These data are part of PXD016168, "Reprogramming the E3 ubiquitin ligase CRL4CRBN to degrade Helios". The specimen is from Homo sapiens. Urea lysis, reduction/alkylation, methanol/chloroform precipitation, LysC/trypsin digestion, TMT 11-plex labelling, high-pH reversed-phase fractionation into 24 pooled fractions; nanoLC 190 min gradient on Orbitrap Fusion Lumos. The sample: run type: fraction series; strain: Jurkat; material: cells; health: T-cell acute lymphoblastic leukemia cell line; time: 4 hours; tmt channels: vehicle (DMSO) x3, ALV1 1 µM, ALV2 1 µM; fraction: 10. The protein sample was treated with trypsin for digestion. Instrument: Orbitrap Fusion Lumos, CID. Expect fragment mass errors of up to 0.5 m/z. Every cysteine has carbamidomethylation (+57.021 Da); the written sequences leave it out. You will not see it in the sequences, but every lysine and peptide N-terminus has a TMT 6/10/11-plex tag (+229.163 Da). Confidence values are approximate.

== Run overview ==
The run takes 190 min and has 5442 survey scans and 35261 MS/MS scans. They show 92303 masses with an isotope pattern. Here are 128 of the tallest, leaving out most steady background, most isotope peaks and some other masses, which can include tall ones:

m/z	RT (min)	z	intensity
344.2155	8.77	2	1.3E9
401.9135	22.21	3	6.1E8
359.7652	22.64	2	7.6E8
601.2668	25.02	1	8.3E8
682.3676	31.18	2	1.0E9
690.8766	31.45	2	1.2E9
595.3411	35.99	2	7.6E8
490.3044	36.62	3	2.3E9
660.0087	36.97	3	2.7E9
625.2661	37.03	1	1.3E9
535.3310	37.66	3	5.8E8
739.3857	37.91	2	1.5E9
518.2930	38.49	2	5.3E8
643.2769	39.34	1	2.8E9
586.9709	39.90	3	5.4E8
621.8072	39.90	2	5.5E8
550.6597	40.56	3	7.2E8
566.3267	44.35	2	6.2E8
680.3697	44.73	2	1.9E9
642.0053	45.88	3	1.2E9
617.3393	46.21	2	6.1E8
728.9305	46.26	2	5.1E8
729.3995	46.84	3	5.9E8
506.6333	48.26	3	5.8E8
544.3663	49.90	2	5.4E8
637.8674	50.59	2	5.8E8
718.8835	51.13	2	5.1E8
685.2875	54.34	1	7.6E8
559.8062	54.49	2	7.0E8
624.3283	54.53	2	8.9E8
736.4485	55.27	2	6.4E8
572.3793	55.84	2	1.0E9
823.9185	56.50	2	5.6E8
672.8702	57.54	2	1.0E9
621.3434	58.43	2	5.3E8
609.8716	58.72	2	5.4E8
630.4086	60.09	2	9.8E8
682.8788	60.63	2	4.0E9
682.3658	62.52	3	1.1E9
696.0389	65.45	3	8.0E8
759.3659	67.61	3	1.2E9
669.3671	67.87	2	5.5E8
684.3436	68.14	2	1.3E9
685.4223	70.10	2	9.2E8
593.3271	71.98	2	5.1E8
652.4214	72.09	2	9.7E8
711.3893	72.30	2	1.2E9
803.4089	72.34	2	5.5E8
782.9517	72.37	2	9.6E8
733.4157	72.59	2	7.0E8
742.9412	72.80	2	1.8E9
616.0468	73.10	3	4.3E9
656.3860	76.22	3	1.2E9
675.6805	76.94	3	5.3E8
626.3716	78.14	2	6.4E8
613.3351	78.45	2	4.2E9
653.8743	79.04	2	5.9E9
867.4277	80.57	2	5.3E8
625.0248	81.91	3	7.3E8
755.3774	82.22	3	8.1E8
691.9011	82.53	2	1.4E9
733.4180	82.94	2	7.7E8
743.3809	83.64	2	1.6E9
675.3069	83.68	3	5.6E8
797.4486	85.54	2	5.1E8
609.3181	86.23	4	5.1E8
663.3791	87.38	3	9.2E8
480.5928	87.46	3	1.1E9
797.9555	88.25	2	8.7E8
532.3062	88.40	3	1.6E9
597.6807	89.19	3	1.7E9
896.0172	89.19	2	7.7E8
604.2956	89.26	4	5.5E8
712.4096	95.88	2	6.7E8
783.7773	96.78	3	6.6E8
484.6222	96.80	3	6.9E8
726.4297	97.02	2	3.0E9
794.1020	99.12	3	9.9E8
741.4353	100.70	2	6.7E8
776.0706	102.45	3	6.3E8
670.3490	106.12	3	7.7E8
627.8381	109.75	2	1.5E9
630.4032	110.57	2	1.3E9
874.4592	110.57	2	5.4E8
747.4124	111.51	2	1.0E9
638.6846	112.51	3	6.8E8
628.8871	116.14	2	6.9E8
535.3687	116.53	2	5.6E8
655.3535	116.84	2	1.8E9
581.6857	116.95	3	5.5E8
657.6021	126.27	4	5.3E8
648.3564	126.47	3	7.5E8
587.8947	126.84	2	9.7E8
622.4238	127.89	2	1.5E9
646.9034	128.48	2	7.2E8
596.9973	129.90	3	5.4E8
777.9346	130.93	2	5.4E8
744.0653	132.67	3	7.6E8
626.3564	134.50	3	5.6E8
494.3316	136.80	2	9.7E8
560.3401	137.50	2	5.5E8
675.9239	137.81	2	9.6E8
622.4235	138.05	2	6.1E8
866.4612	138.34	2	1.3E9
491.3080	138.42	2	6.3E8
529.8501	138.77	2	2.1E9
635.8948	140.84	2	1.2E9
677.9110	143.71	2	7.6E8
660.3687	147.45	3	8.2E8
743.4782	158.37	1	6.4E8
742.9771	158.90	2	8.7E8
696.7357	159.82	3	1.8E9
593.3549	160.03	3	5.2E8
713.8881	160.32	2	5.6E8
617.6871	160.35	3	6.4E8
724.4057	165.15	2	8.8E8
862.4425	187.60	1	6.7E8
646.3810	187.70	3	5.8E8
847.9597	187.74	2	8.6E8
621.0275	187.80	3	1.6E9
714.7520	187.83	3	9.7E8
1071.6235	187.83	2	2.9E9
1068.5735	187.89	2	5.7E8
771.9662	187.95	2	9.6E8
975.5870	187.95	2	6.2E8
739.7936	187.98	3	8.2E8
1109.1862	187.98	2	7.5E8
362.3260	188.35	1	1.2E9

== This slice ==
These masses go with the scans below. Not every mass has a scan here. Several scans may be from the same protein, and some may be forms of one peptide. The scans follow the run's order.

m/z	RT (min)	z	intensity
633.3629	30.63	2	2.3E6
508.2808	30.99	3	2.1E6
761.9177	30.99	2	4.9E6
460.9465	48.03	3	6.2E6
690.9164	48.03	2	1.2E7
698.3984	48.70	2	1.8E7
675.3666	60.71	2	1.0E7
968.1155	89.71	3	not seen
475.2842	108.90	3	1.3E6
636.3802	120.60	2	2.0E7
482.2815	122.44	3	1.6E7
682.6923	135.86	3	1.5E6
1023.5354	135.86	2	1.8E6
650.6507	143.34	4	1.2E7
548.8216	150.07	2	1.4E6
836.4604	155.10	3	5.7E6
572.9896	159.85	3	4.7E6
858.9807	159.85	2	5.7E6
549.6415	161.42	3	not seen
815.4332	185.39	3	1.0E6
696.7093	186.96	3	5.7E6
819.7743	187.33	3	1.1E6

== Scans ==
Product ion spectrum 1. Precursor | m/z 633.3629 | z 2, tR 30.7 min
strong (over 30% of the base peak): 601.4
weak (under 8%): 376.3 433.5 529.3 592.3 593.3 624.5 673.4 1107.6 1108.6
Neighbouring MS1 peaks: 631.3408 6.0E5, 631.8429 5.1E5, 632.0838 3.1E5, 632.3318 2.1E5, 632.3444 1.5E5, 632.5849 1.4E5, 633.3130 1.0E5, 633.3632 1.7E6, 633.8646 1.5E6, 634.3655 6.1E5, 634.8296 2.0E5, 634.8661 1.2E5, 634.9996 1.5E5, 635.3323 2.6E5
Peak labels:
ion	m/z
y(1)	376.3
y(4)	673.4
b(3)	593.3
precursor-H2O(2+)	624.5
Peptide call: SM(ox)EPSLK (prob. 90%)
Protein: Nck-associated protein 1-like (NCKAP1L, P55160)

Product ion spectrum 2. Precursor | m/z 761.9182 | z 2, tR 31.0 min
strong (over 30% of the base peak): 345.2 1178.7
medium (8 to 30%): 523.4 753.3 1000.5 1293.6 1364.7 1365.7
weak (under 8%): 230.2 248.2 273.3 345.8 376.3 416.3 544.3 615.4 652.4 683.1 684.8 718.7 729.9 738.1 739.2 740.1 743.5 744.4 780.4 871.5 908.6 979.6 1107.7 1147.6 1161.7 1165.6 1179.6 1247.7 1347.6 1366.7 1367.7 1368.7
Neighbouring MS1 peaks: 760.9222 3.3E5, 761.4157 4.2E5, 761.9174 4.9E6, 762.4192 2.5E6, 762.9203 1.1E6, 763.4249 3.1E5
Peak labels:
ion	m/z
y(1)	376.3
y(2)	523.4
y(3)	652.4
y(4)	780.4
y(5)	908.6
y(6)	979.6
y(7)	1107.7
y(8)	1178.7
b(1)	345.2
b(2)	416.3
b(3)	544.3
b(4)	615.4
b(5)	743.5
b(6)	871.5
b(7)	1000.5
b(8)	1147.6
y(8)-NH3	1161.7
precursor-H2O(2+)	753.3
b(5) 13C	744.4
y(8) 13C	1179.6
Peptide call: N(deam)AQAQQEFK (prob. 98%)
Protein: DnaJ homolog subfamily C member 7 (DNAJC7, Q99615)

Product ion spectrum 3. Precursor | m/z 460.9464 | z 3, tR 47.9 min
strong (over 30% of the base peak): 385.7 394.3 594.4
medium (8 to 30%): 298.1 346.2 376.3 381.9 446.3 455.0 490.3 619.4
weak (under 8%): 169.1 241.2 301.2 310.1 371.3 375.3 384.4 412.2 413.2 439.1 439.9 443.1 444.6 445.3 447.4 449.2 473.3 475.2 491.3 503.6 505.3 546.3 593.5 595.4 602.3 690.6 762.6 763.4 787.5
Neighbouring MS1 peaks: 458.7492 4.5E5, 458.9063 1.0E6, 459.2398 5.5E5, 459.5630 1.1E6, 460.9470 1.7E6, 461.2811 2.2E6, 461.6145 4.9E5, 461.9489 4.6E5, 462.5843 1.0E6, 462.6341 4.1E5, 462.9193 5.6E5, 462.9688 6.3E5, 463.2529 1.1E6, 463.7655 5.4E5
Peak labels:
ion	m/z
y(1)	376.3
y(2)	490.3
y(3)	619.4
y(4)	690.6
y(5)	787.5
y(5)(2+)	394.3
b(4)	594.4
b(4)(2+)	298.1
b(6)	762.6
b(6)(2+)	381.9
b(7)(2+)	446.3
y(2)-NH3	473.3
y(3)-NH3	602.3
precursor-H2O(3+)	455.0
y(2) 13C	491.3
b(4) 13C	595.4
b(6) 13C	763.4
Peptide call: GPPLPAENK (prob. 99%)
Protein: Centrosomal protein of 41 kDa (CEP41, Q9BYV8)

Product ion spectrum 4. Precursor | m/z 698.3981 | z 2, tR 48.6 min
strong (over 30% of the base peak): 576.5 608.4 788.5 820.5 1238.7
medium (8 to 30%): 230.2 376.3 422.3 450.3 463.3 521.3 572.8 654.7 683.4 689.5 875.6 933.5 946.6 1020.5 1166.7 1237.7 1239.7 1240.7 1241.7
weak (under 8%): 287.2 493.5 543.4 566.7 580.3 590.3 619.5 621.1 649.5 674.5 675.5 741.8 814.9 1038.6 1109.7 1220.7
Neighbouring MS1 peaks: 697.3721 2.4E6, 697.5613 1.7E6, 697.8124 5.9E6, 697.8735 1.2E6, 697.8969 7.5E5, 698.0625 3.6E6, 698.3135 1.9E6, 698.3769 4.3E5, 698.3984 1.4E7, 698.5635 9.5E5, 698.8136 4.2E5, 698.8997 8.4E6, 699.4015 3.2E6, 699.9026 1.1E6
Peak labels:
ion	m/z
y(1)	376.3
y(2)	463.3
y(3)	576.5
y(5)	788.5
y(6)	875.6
y(7)	946.6
y(8)	1109.7
b(1)	287.2
b(2)	450.3
b(3)	521.3
b(4)	608.4
b(6)	820.5
b(7)	933.5
b(8)	1020.5
y(4)-NH3	674.5
b(4)-H2O	590.3
a(2)	422.3
a(3)	493.5
a(4)	580.3
precursor-H2O(2+)	689.5
Peptide call: GYASPDLSK (prob. 99%)
Protein: RAF proto-oncogene serine/threonine-protein kinase (RAF1, P04049)

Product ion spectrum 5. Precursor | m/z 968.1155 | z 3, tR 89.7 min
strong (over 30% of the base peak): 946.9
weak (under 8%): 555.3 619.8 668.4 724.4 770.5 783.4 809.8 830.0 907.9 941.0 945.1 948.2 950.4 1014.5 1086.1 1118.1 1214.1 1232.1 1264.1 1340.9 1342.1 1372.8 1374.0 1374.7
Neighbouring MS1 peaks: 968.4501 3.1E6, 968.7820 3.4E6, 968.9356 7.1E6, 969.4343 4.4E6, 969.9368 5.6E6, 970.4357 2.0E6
Peak labels:
ion	m/z
y(3)	668.4
y(13)(2+)	945.1
b(6)	1014.5
b(9)	1372.8
b(16)(2+)	1118.1
b(9) 13C	1374.0
Peptide call: AQCYM(ox)DTEQYEEAVRDYEK (prob. 90%)
Protein: DnaJ homolog subfamily C member 7 (DNAJC7, Q99615)

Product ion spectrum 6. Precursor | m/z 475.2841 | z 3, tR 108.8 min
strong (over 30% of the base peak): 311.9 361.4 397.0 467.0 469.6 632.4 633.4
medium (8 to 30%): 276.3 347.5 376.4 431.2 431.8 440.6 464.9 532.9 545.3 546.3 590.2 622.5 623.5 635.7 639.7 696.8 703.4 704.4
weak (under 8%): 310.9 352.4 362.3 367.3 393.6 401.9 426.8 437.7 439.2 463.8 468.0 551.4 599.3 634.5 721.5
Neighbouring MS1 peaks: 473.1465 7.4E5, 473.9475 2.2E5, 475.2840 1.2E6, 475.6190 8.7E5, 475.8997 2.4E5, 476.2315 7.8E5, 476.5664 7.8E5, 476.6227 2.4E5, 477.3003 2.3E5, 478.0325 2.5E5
Peak labels:
ion	m/z
y(4)	545.3
y(5)	632.4
y(6)	703.4
y(7)(2+)	401.9
b(1)	367.3
b(3)	551.4
b(3)(2+)	276.3
b(4)	622.5
b(4)(2+)	311.9
b(5)	721.5
b(5)(2+)	361.4
b(6)(2+)	397.0
b(7)(2+)	440.6
b(8)-H2O(2+)	467.0
precursor-H2O(3+)	469.6
Peptide call: HLAAVASALWR (prob. 99%)
Protein: Protein MMS22-like (MMS22L, Q6ZRQ5)

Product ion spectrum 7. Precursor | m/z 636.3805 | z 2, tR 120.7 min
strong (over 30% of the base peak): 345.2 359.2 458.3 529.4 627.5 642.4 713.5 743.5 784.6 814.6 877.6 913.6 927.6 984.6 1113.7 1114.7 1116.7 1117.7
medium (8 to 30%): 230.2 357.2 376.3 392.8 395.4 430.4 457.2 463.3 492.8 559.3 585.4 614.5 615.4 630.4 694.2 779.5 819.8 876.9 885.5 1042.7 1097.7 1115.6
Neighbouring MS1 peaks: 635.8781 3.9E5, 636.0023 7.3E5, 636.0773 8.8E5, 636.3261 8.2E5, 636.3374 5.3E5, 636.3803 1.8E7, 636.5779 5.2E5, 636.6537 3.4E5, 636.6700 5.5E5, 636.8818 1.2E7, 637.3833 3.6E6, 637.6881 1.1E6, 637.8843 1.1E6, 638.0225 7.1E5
Peak labels:
ion	m/z
y(3)	359.2
y(5)	559.3
y(6)	630.4
y(7)	743.5
y(8)	814.6
y(9)	927.6
b(1)	345.2
b(2)	458.3
b(3)	529.4
b(4)	642.4
b(5)	713.5
b(6)	784.6
b(7)	913.6
b(8)	984.6
b(9)	1097.7
a(2)	430.4
a(4)	614.5
precursor-H2O(2+)	627.5
Peptide call: DLALAAEALR (prob. 99%)
Protein: 5-taurinomethyluridine-[tRNA] synthase subunit GTPB3, mitochondrial (GTPBP3, Q969Y2)

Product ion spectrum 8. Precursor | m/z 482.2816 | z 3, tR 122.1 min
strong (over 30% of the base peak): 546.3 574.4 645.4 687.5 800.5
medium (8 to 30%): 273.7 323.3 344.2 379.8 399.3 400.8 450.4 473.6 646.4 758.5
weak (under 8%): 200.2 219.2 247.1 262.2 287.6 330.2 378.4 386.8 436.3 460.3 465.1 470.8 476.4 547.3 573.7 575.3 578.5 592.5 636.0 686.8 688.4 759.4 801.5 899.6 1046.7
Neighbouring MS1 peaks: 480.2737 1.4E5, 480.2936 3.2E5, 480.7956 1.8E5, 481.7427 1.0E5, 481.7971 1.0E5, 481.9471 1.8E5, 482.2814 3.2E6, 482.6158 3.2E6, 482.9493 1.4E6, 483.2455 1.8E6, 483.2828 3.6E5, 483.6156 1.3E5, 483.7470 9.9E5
Peak labels:
ion	m/z
y(2)	262.2
y(3)	399.3
y(3)(2+)	200.2
y(4)	546.3
y(4)(2+)	273.7
y(5)	645.4
y(5)(2+)	323.3
y(6)	758.5
y(6)(2+)	379.8
b(2)	460.3
b(3)	574.4
b(4)	687.5
b(4)(2+)	344.2
b(5)	800.5
b(5)(2+)	400.8
b(6)	899.6
b(6)(2+)	450.4
b(7)	1046.7
b(8)(2+)	592.5
b(9)(2+)	636.0
precursor-H2O(3+)	476.4
y(4) 13C	547.3
b(3) 13C	575.3
y(5) 13C	646.4
b(4) 13C	688.4
y(6) 13C	759.4
b(5) 13C	801.5
Peptide call: VMNLIVFHSR (prob. 99%)
Protein: Nck-associated protein 1-like (NCKAP1L, P55160)

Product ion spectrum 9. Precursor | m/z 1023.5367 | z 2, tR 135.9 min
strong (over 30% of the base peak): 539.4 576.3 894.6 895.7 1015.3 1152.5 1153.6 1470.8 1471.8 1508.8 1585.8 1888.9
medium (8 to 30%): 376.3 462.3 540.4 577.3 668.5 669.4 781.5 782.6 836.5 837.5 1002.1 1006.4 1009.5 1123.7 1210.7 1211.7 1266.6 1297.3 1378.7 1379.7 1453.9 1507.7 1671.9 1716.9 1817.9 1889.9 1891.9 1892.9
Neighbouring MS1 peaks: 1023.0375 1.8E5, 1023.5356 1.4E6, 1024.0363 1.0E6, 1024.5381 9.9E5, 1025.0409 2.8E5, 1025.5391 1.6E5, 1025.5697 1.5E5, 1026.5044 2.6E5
Peak labels:
ion	m/z
y(1)	376.3
y(2)	539.4
y(3)	668.5
y(4)	781.5
y(5)	894.6
y(7)	1123.7
y(8)	1210.7
y(10)	1470.8
b(2)	462.3
b(3)	576.3
b(5)	836.5
b(8)	1152.5
b(10)	1378.7
b(11)	1507.7
y(6) or a(7)	1009.5
b(3) 13C	577.3
y(3) 13C	669.4
y(4) 13C	782.6
Peptide call: TMNPYSNDILEYK (prob. 99%)
Protein: Centrosomal protein of 41 kDa (CEP41, Q9BYV8)

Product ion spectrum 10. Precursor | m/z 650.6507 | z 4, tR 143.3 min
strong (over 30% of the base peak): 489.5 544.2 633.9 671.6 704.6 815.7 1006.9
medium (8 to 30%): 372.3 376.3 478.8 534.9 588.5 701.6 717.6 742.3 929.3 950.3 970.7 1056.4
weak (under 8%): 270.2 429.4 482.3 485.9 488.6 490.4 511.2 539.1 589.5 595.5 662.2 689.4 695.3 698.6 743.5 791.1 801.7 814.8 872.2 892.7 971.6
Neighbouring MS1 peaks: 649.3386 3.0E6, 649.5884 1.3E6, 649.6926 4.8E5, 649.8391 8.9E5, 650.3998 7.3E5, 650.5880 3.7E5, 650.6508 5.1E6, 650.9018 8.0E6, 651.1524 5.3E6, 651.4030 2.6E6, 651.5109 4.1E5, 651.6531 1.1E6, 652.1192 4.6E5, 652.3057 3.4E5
Peak labels:
ion	m/z
y(1)	376.3
y(2)	489.5
y(3)	588.5
y(4)	701.6
y(7)	970.7
y(7)(2+)	485.9
y(13)(2+)	929.3
b(4)(2+)	372.3
b(7)(2+)	539.1
b(8)(2+)	717.6
b(8)(3+)	478.8
b(10)(2+)	815.7
b(10)(3+)	544.2
b(12)(2+)	892.7
b(13)(2+)	950.3
b(13)(3+)	633.9
b(14)(2+)	1006.9
b(14)(3+)	671.6
b(15)(2+)	1056.4
b(15)(3+)	704.6
b(16)(3+)	742.3
y(2) 13C	490.4
y(3) 13C	589.5
y(7) 13C	971.6
Peptide call: RIEDYGLKPVPGDLVLK (prob. 99%)
Protein: Pseudouridylate synthase 7 homolog (PUS7, Q96PZ0)

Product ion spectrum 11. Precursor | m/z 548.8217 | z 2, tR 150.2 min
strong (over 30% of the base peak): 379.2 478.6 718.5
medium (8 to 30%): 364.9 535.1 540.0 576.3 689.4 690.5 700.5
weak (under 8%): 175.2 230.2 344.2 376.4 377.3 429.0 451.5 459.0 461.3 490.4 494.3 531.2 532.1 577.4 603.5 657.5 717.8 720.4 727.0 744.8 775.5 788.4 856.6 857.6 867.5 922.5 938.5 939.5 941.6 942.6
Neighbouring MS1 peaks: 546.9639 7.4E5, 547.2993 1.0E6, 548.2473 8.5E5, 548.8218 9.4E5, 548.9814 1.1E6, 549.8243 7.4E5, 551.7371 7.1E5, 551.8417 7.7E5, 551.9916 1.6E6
Peak labels:
ion	m/z
y(1)	175.2
y(3)	379.2
y(4)	494.3
y(6)	720.4
b(1)	377.3
b(2)	490.4
b(3)	603.5
b(4)	718.5
b(5)	775.5
b(6)	922.5
b(4)-H2O	700.5
precursor-H2O(2+)	540.0
Peptide call: FLLN(deam)GFR (prob. 99%)
Protein: RAF proto-oncogene serine/threonine-protein kinase (RAF1, P04049)

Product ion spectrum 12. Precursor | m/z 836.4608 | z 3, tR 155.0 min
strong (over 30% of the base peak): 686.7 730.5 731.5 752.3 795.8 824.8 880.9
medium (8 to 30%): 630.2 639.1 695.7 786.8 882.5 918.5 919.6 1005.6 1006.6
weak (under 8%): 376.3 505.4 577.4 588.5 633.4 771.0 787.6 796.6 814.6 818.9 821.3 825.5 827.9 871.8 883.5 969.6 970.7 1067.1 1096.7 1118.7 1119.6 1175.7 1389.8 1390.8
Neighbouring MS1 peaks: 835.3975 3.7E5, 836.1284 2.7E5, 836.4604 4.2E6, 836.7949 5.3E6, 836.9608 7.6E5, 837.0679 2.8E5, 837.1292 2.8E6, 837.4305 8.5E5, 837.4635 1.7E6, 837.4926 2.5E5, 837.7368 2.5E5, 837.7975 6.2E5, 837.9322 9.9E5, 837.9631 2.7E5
Peak labels:
ion	m/z
y(1)	376.3
y(2)	505.4
y(3)	633.4
y(4)	730.5
y(6)	918.5
y(7)	1005.6
y(8)	1118.7
b(8)	1175.7
b(9)(2+)	639.1
b(10)	1389.8
b(10)(2+)	695.7
b(11)(2+)	752.3
b(12)(2+)	795.8
y(5)-NH3	814.6
b(6)-H2O	882.5
b(9)-H2O(2+)	630.2
b(10)-H2O(2+)	686.7
b(12)-H2O(2+)	786.8
b(14)-H2O(2+)	880.9
y(4) 13C	731.5
b(6)-H2O 13C	883.5
y(6) 13C	919.6
y(7) 13C	1006.6
y(8) 13C	1119.6
Peptide call: ITTPEEQFTLISSTPQEK (prob. 99%)
Protein: Alsin (ALS2, Q96Q42)

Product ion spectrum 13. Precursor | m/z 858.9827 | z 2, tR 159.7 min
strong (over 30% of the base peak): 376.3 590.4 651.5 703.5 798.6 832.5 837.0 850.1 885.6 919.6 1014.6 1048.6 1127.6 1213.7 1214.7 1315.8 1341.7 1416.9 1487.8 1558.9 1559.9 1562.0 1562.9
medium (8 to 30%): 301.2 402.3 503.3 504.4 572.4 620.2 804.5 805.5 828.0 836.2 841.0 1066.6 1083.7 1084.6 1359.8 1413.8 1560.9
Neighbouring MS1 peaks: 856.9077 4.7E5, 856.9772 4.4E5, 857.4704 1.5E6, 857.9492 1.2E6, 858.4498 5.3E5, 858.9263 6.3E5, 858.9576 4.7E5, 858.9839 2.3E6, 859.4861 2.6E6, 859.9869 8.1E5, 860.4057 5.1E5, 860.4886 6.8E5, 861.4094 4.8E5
Peak labels:
ion	m/z
y(1)	376.3
y(2)	504.4
y(3)	651.5
y(4)	798.6
y(5)	885.6
y(6)	1014.6
y(7)	1127.6
y(8)	1214.7
y(9)	1315.8
y(10)	1416.9
b(1)	301.2
b(2)	402.3
b(3)	503.3
b(4)	590.4
b(5)	703.5
b(6)	832.5
b(7)	919.6
b(8)	1066.6
b(9)	1213.7
b(10)	1341.7
b(4)-H2O	572.4
b(8)-H2O	1048.6
a(6)	804.5
precursor-H2O(2+)	850.1
Peptide call: ATTSLESFFQK (prob. 99%)
Protein: DNA polymerase eta (POLH, Q9Y253)

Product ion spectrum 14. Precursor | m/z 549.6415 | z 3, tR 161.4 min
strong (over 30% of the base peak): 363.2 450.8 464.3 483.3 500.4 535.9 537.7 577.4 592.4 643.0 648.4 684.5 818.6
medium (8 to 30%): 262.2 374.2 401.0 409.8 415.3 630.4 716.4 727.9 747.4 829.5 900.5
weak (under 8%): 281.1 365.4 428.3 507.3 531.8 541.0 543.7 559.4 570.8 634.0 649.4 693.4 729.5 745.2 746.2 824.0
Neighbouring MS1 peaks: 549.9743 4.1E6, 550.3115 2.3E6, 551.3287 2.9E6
Peak labels:
ion	m/z
y(2)	262.2
y(3)	363.2
y(4)	464.3
y(5)	577.4
y(6)	648.4
y(7)	747.4
y(7)(2+)	374.2
y(8)	818.6
y(8)(2+)	409.8
b(4)	716.4
b(5)	829.5
b(5)(2+)	415.3
b(6)	900.5
b(6)(2+)	450.8
b(7)(2+)	500.4
b(8)(2+)	535.9
b(9)(2+)	592.4
b(10)(2+)	643.0
b(11)(2+)	693.4
y(5)-H2O	559.4
y(7)-H2O	729.5
y(7)-H2O(2+)	365.4
b(10)-H2O(2+)	634.0
b(11)-H2O(2+)	684.5
b(12)-H2O(2+)	727.9
precursor-H2O(3+)	543.7
y(6) 13C	649.4
Peptide call: AWDNIAVALTTSR (prob. 99%)
Protein: Alsin (ALS2, Q96Q42)

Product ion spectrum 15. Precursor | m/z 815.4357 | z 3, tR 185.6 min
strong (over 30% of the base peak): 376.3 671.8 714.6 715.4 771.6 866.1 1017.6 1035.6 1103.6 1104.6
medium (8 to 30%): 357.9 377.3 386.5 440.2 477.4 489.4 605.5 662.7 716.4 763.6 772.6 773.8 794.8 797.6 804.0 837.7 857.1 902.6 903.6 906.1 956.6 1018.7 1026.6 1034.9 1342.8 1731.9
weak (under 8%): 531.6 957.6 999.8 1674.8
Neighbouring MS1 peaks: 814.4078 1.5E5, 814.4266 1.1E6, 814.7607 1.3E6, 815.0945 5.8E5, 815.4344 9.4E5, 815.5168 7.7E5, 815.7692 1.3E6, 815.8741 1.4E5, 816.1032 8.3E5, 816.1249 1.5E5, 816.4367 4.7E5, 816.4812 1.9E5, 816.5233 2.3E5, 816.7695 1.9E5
Peak labels:
ion	m/z
y(1)	376.3
y(2)	489.4
y(4)(2+)	357.9
y(5)	771.6
y(5)(2+)	386.5
y(6)	902.6
y(7)	1017.6
y(10)(2+)	671.8
y(12)(2+)	773.8
b(7)	956.6
b(8)	1103.6
b(13)(2+)	837.7
b(14)(2+)	866.1
y(4) or b(11)(2+)	714.6
b(14)-H2O(2+) or y(14)-NH3(2+)	857.1
y(1) 13C	377.3
y(5) 13C	772.6
b(7) 13C	957.6
y(7) 13C	1018.7
b(8) 13C	1104.6
Peptide call: EDQLPSGFPNIDMGPQLK (prob. 99%)
Protein: Receptor-type tyrosine-protein phosphatase S (PTPRS, Q13332)

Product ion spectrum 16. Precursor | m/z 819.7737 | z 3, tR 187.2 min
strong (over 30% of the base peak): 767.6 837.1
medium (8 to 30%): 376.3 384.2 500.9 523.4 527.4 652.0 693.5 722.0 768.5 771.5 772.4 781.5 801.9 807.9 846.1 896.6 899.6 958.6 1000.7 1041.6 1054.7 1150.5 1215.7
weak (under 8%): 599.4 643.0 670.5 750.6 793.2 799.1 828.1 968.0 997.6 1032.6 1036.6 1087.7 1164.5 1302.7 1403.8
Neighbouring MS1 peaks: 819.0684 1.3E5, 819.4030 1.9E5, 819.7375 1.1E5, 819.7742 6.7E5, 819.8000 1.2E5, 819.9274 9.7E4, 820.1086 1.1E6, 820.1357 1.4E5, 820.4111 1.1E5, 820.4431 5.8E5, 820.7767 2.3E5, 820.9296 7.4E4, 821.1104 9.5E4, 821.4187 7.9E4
Peak labels:
ion	m/z
y(1)	376.3
y(2)	523.4
y(3)	670.5
y(4)	767.6
y(4)(2+)	384.2
y(5)	896.6
y(6)	997.6
y(7)	1054.7
b(3)	527.4
b(5)	771.5
b(6)	899.6
b(7)	1000.7
b(7)(2+)	500.9
b(8)	1087.7
b(9)	1215.7
b(10)	1302.7
b(10)(2+)	652.0
b(11)	1403.8
b(13)(2+)	781.5
b(14)(2+)	846.1
b(16)(2+)	968.0
b(17)(2+)	1041.6
y(4)-NH3	750.6
y(7)-H2O	1036.6
b(9)-H2O(2+)	599.4
b(10)-H2O(2+)	643.0
b(11)-H2O(2+)	693.5
b(12)-H2O(2+)	722.0
b(13)-H2O(2+)	772.4
b(14)-H2O(2+)	837.1
b(17)-H2O(2+)	1032.6
y(4) 13C	768.5
Peptide call: PSLPFQTSQSTGTEPFFK (prob. 99%)
Protein: DNA polymerase eta (POLH, Q9Y253)

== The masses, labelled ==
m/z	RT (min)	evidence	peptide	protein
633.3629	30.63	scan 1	SM(ox)EPSLK	NCKAP1L
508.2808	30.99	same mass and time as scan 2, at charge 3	N(deam)AQAQQEFK	DNAJC7
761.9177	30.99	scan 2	N(deam)AQAQQEFK	DNAJC7
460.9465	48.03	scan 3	GPPLPAENK	CEP41
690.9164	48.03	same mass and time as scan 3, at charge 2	GPPLPAENK	CEP41
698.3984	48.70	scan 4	GYASPDLSK	RAF1
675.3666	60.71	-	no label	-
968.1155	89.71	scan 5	AQCYM(ox)DTEQYEEAVRDYEK	DNAJC7
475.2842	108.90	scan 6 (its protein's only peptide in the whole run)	HLAAVASALWR	MMS22L (rests on one peptide)
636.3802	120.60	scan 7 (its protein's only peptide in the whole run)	DLALAAEALR	GTPBP3 (rests on one peptide)
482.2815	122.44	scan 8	VMNLIVFHSR	NCKAP1L
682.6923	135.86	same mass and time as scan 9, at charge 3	TMNPYSNDILEYK	CEP41
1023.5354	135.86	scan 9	TMNPYSNDILEYK	CEP41
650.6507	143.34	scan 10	RIEDYGLKPVPGDLVLK	PUS7
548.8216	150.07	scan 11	FLLN(deam)GFR	RAF1
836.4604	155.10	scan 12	ITTPEEQFTLISSTPQEK	ALS2
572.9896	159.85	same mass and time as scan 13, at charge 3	ATTSLESFFQK	POLH
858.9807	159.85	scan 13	ATTSLESFFQK	POLH
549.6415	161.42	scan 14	AWDNIAVALTTSR	ALS2
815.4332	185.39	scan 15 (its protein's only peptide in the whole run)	EDQLPSGFPNIDMGPQLK	PTPRS (rests on one peptide)
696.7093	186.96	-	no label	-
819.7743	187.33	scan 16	PSLPFQTSQSTGTEPFFK	POLH

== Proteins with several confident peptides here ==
- Scans 1 and 8: 2 peptides of Nck-associated protein 1-like (NCKAP1L, P55160). These scans cover residues 50-56 and 514-523 of its 1127 residues.
- Scans 2 and 5: 2 peptides of DnaJ homolog subfamily C member 7 (DNAJC7, Q99615). These scans cover residues 129-137 and 335-353 of its 494 residues.
- Scans 3 and 9: 2 peptides of Centrosomal protein of 41 kDa (CEP41, Q9BYV8). These scans cover residues 203-215 and 291-299 of its 373 residues.
- Scans 4 and 11: 2 peptides of RAF proto-oncogene serine/threonine-protein kinase (RAF1, P04049). These scans cover residues 158-164 and 564-572 of its 648 residues.
- Scans 12 and 14: 2 peptides of Alsin (ALS2, Q96Q42). These scans cover residues 976-993 and 1317-1329 of its 1657 residues.
- Scans 13 and 16: 2 peptides of DNA polymerase eta (POLH, Q9Y253). These scans cover residues 476-486 and 516-533 of its 713 residues.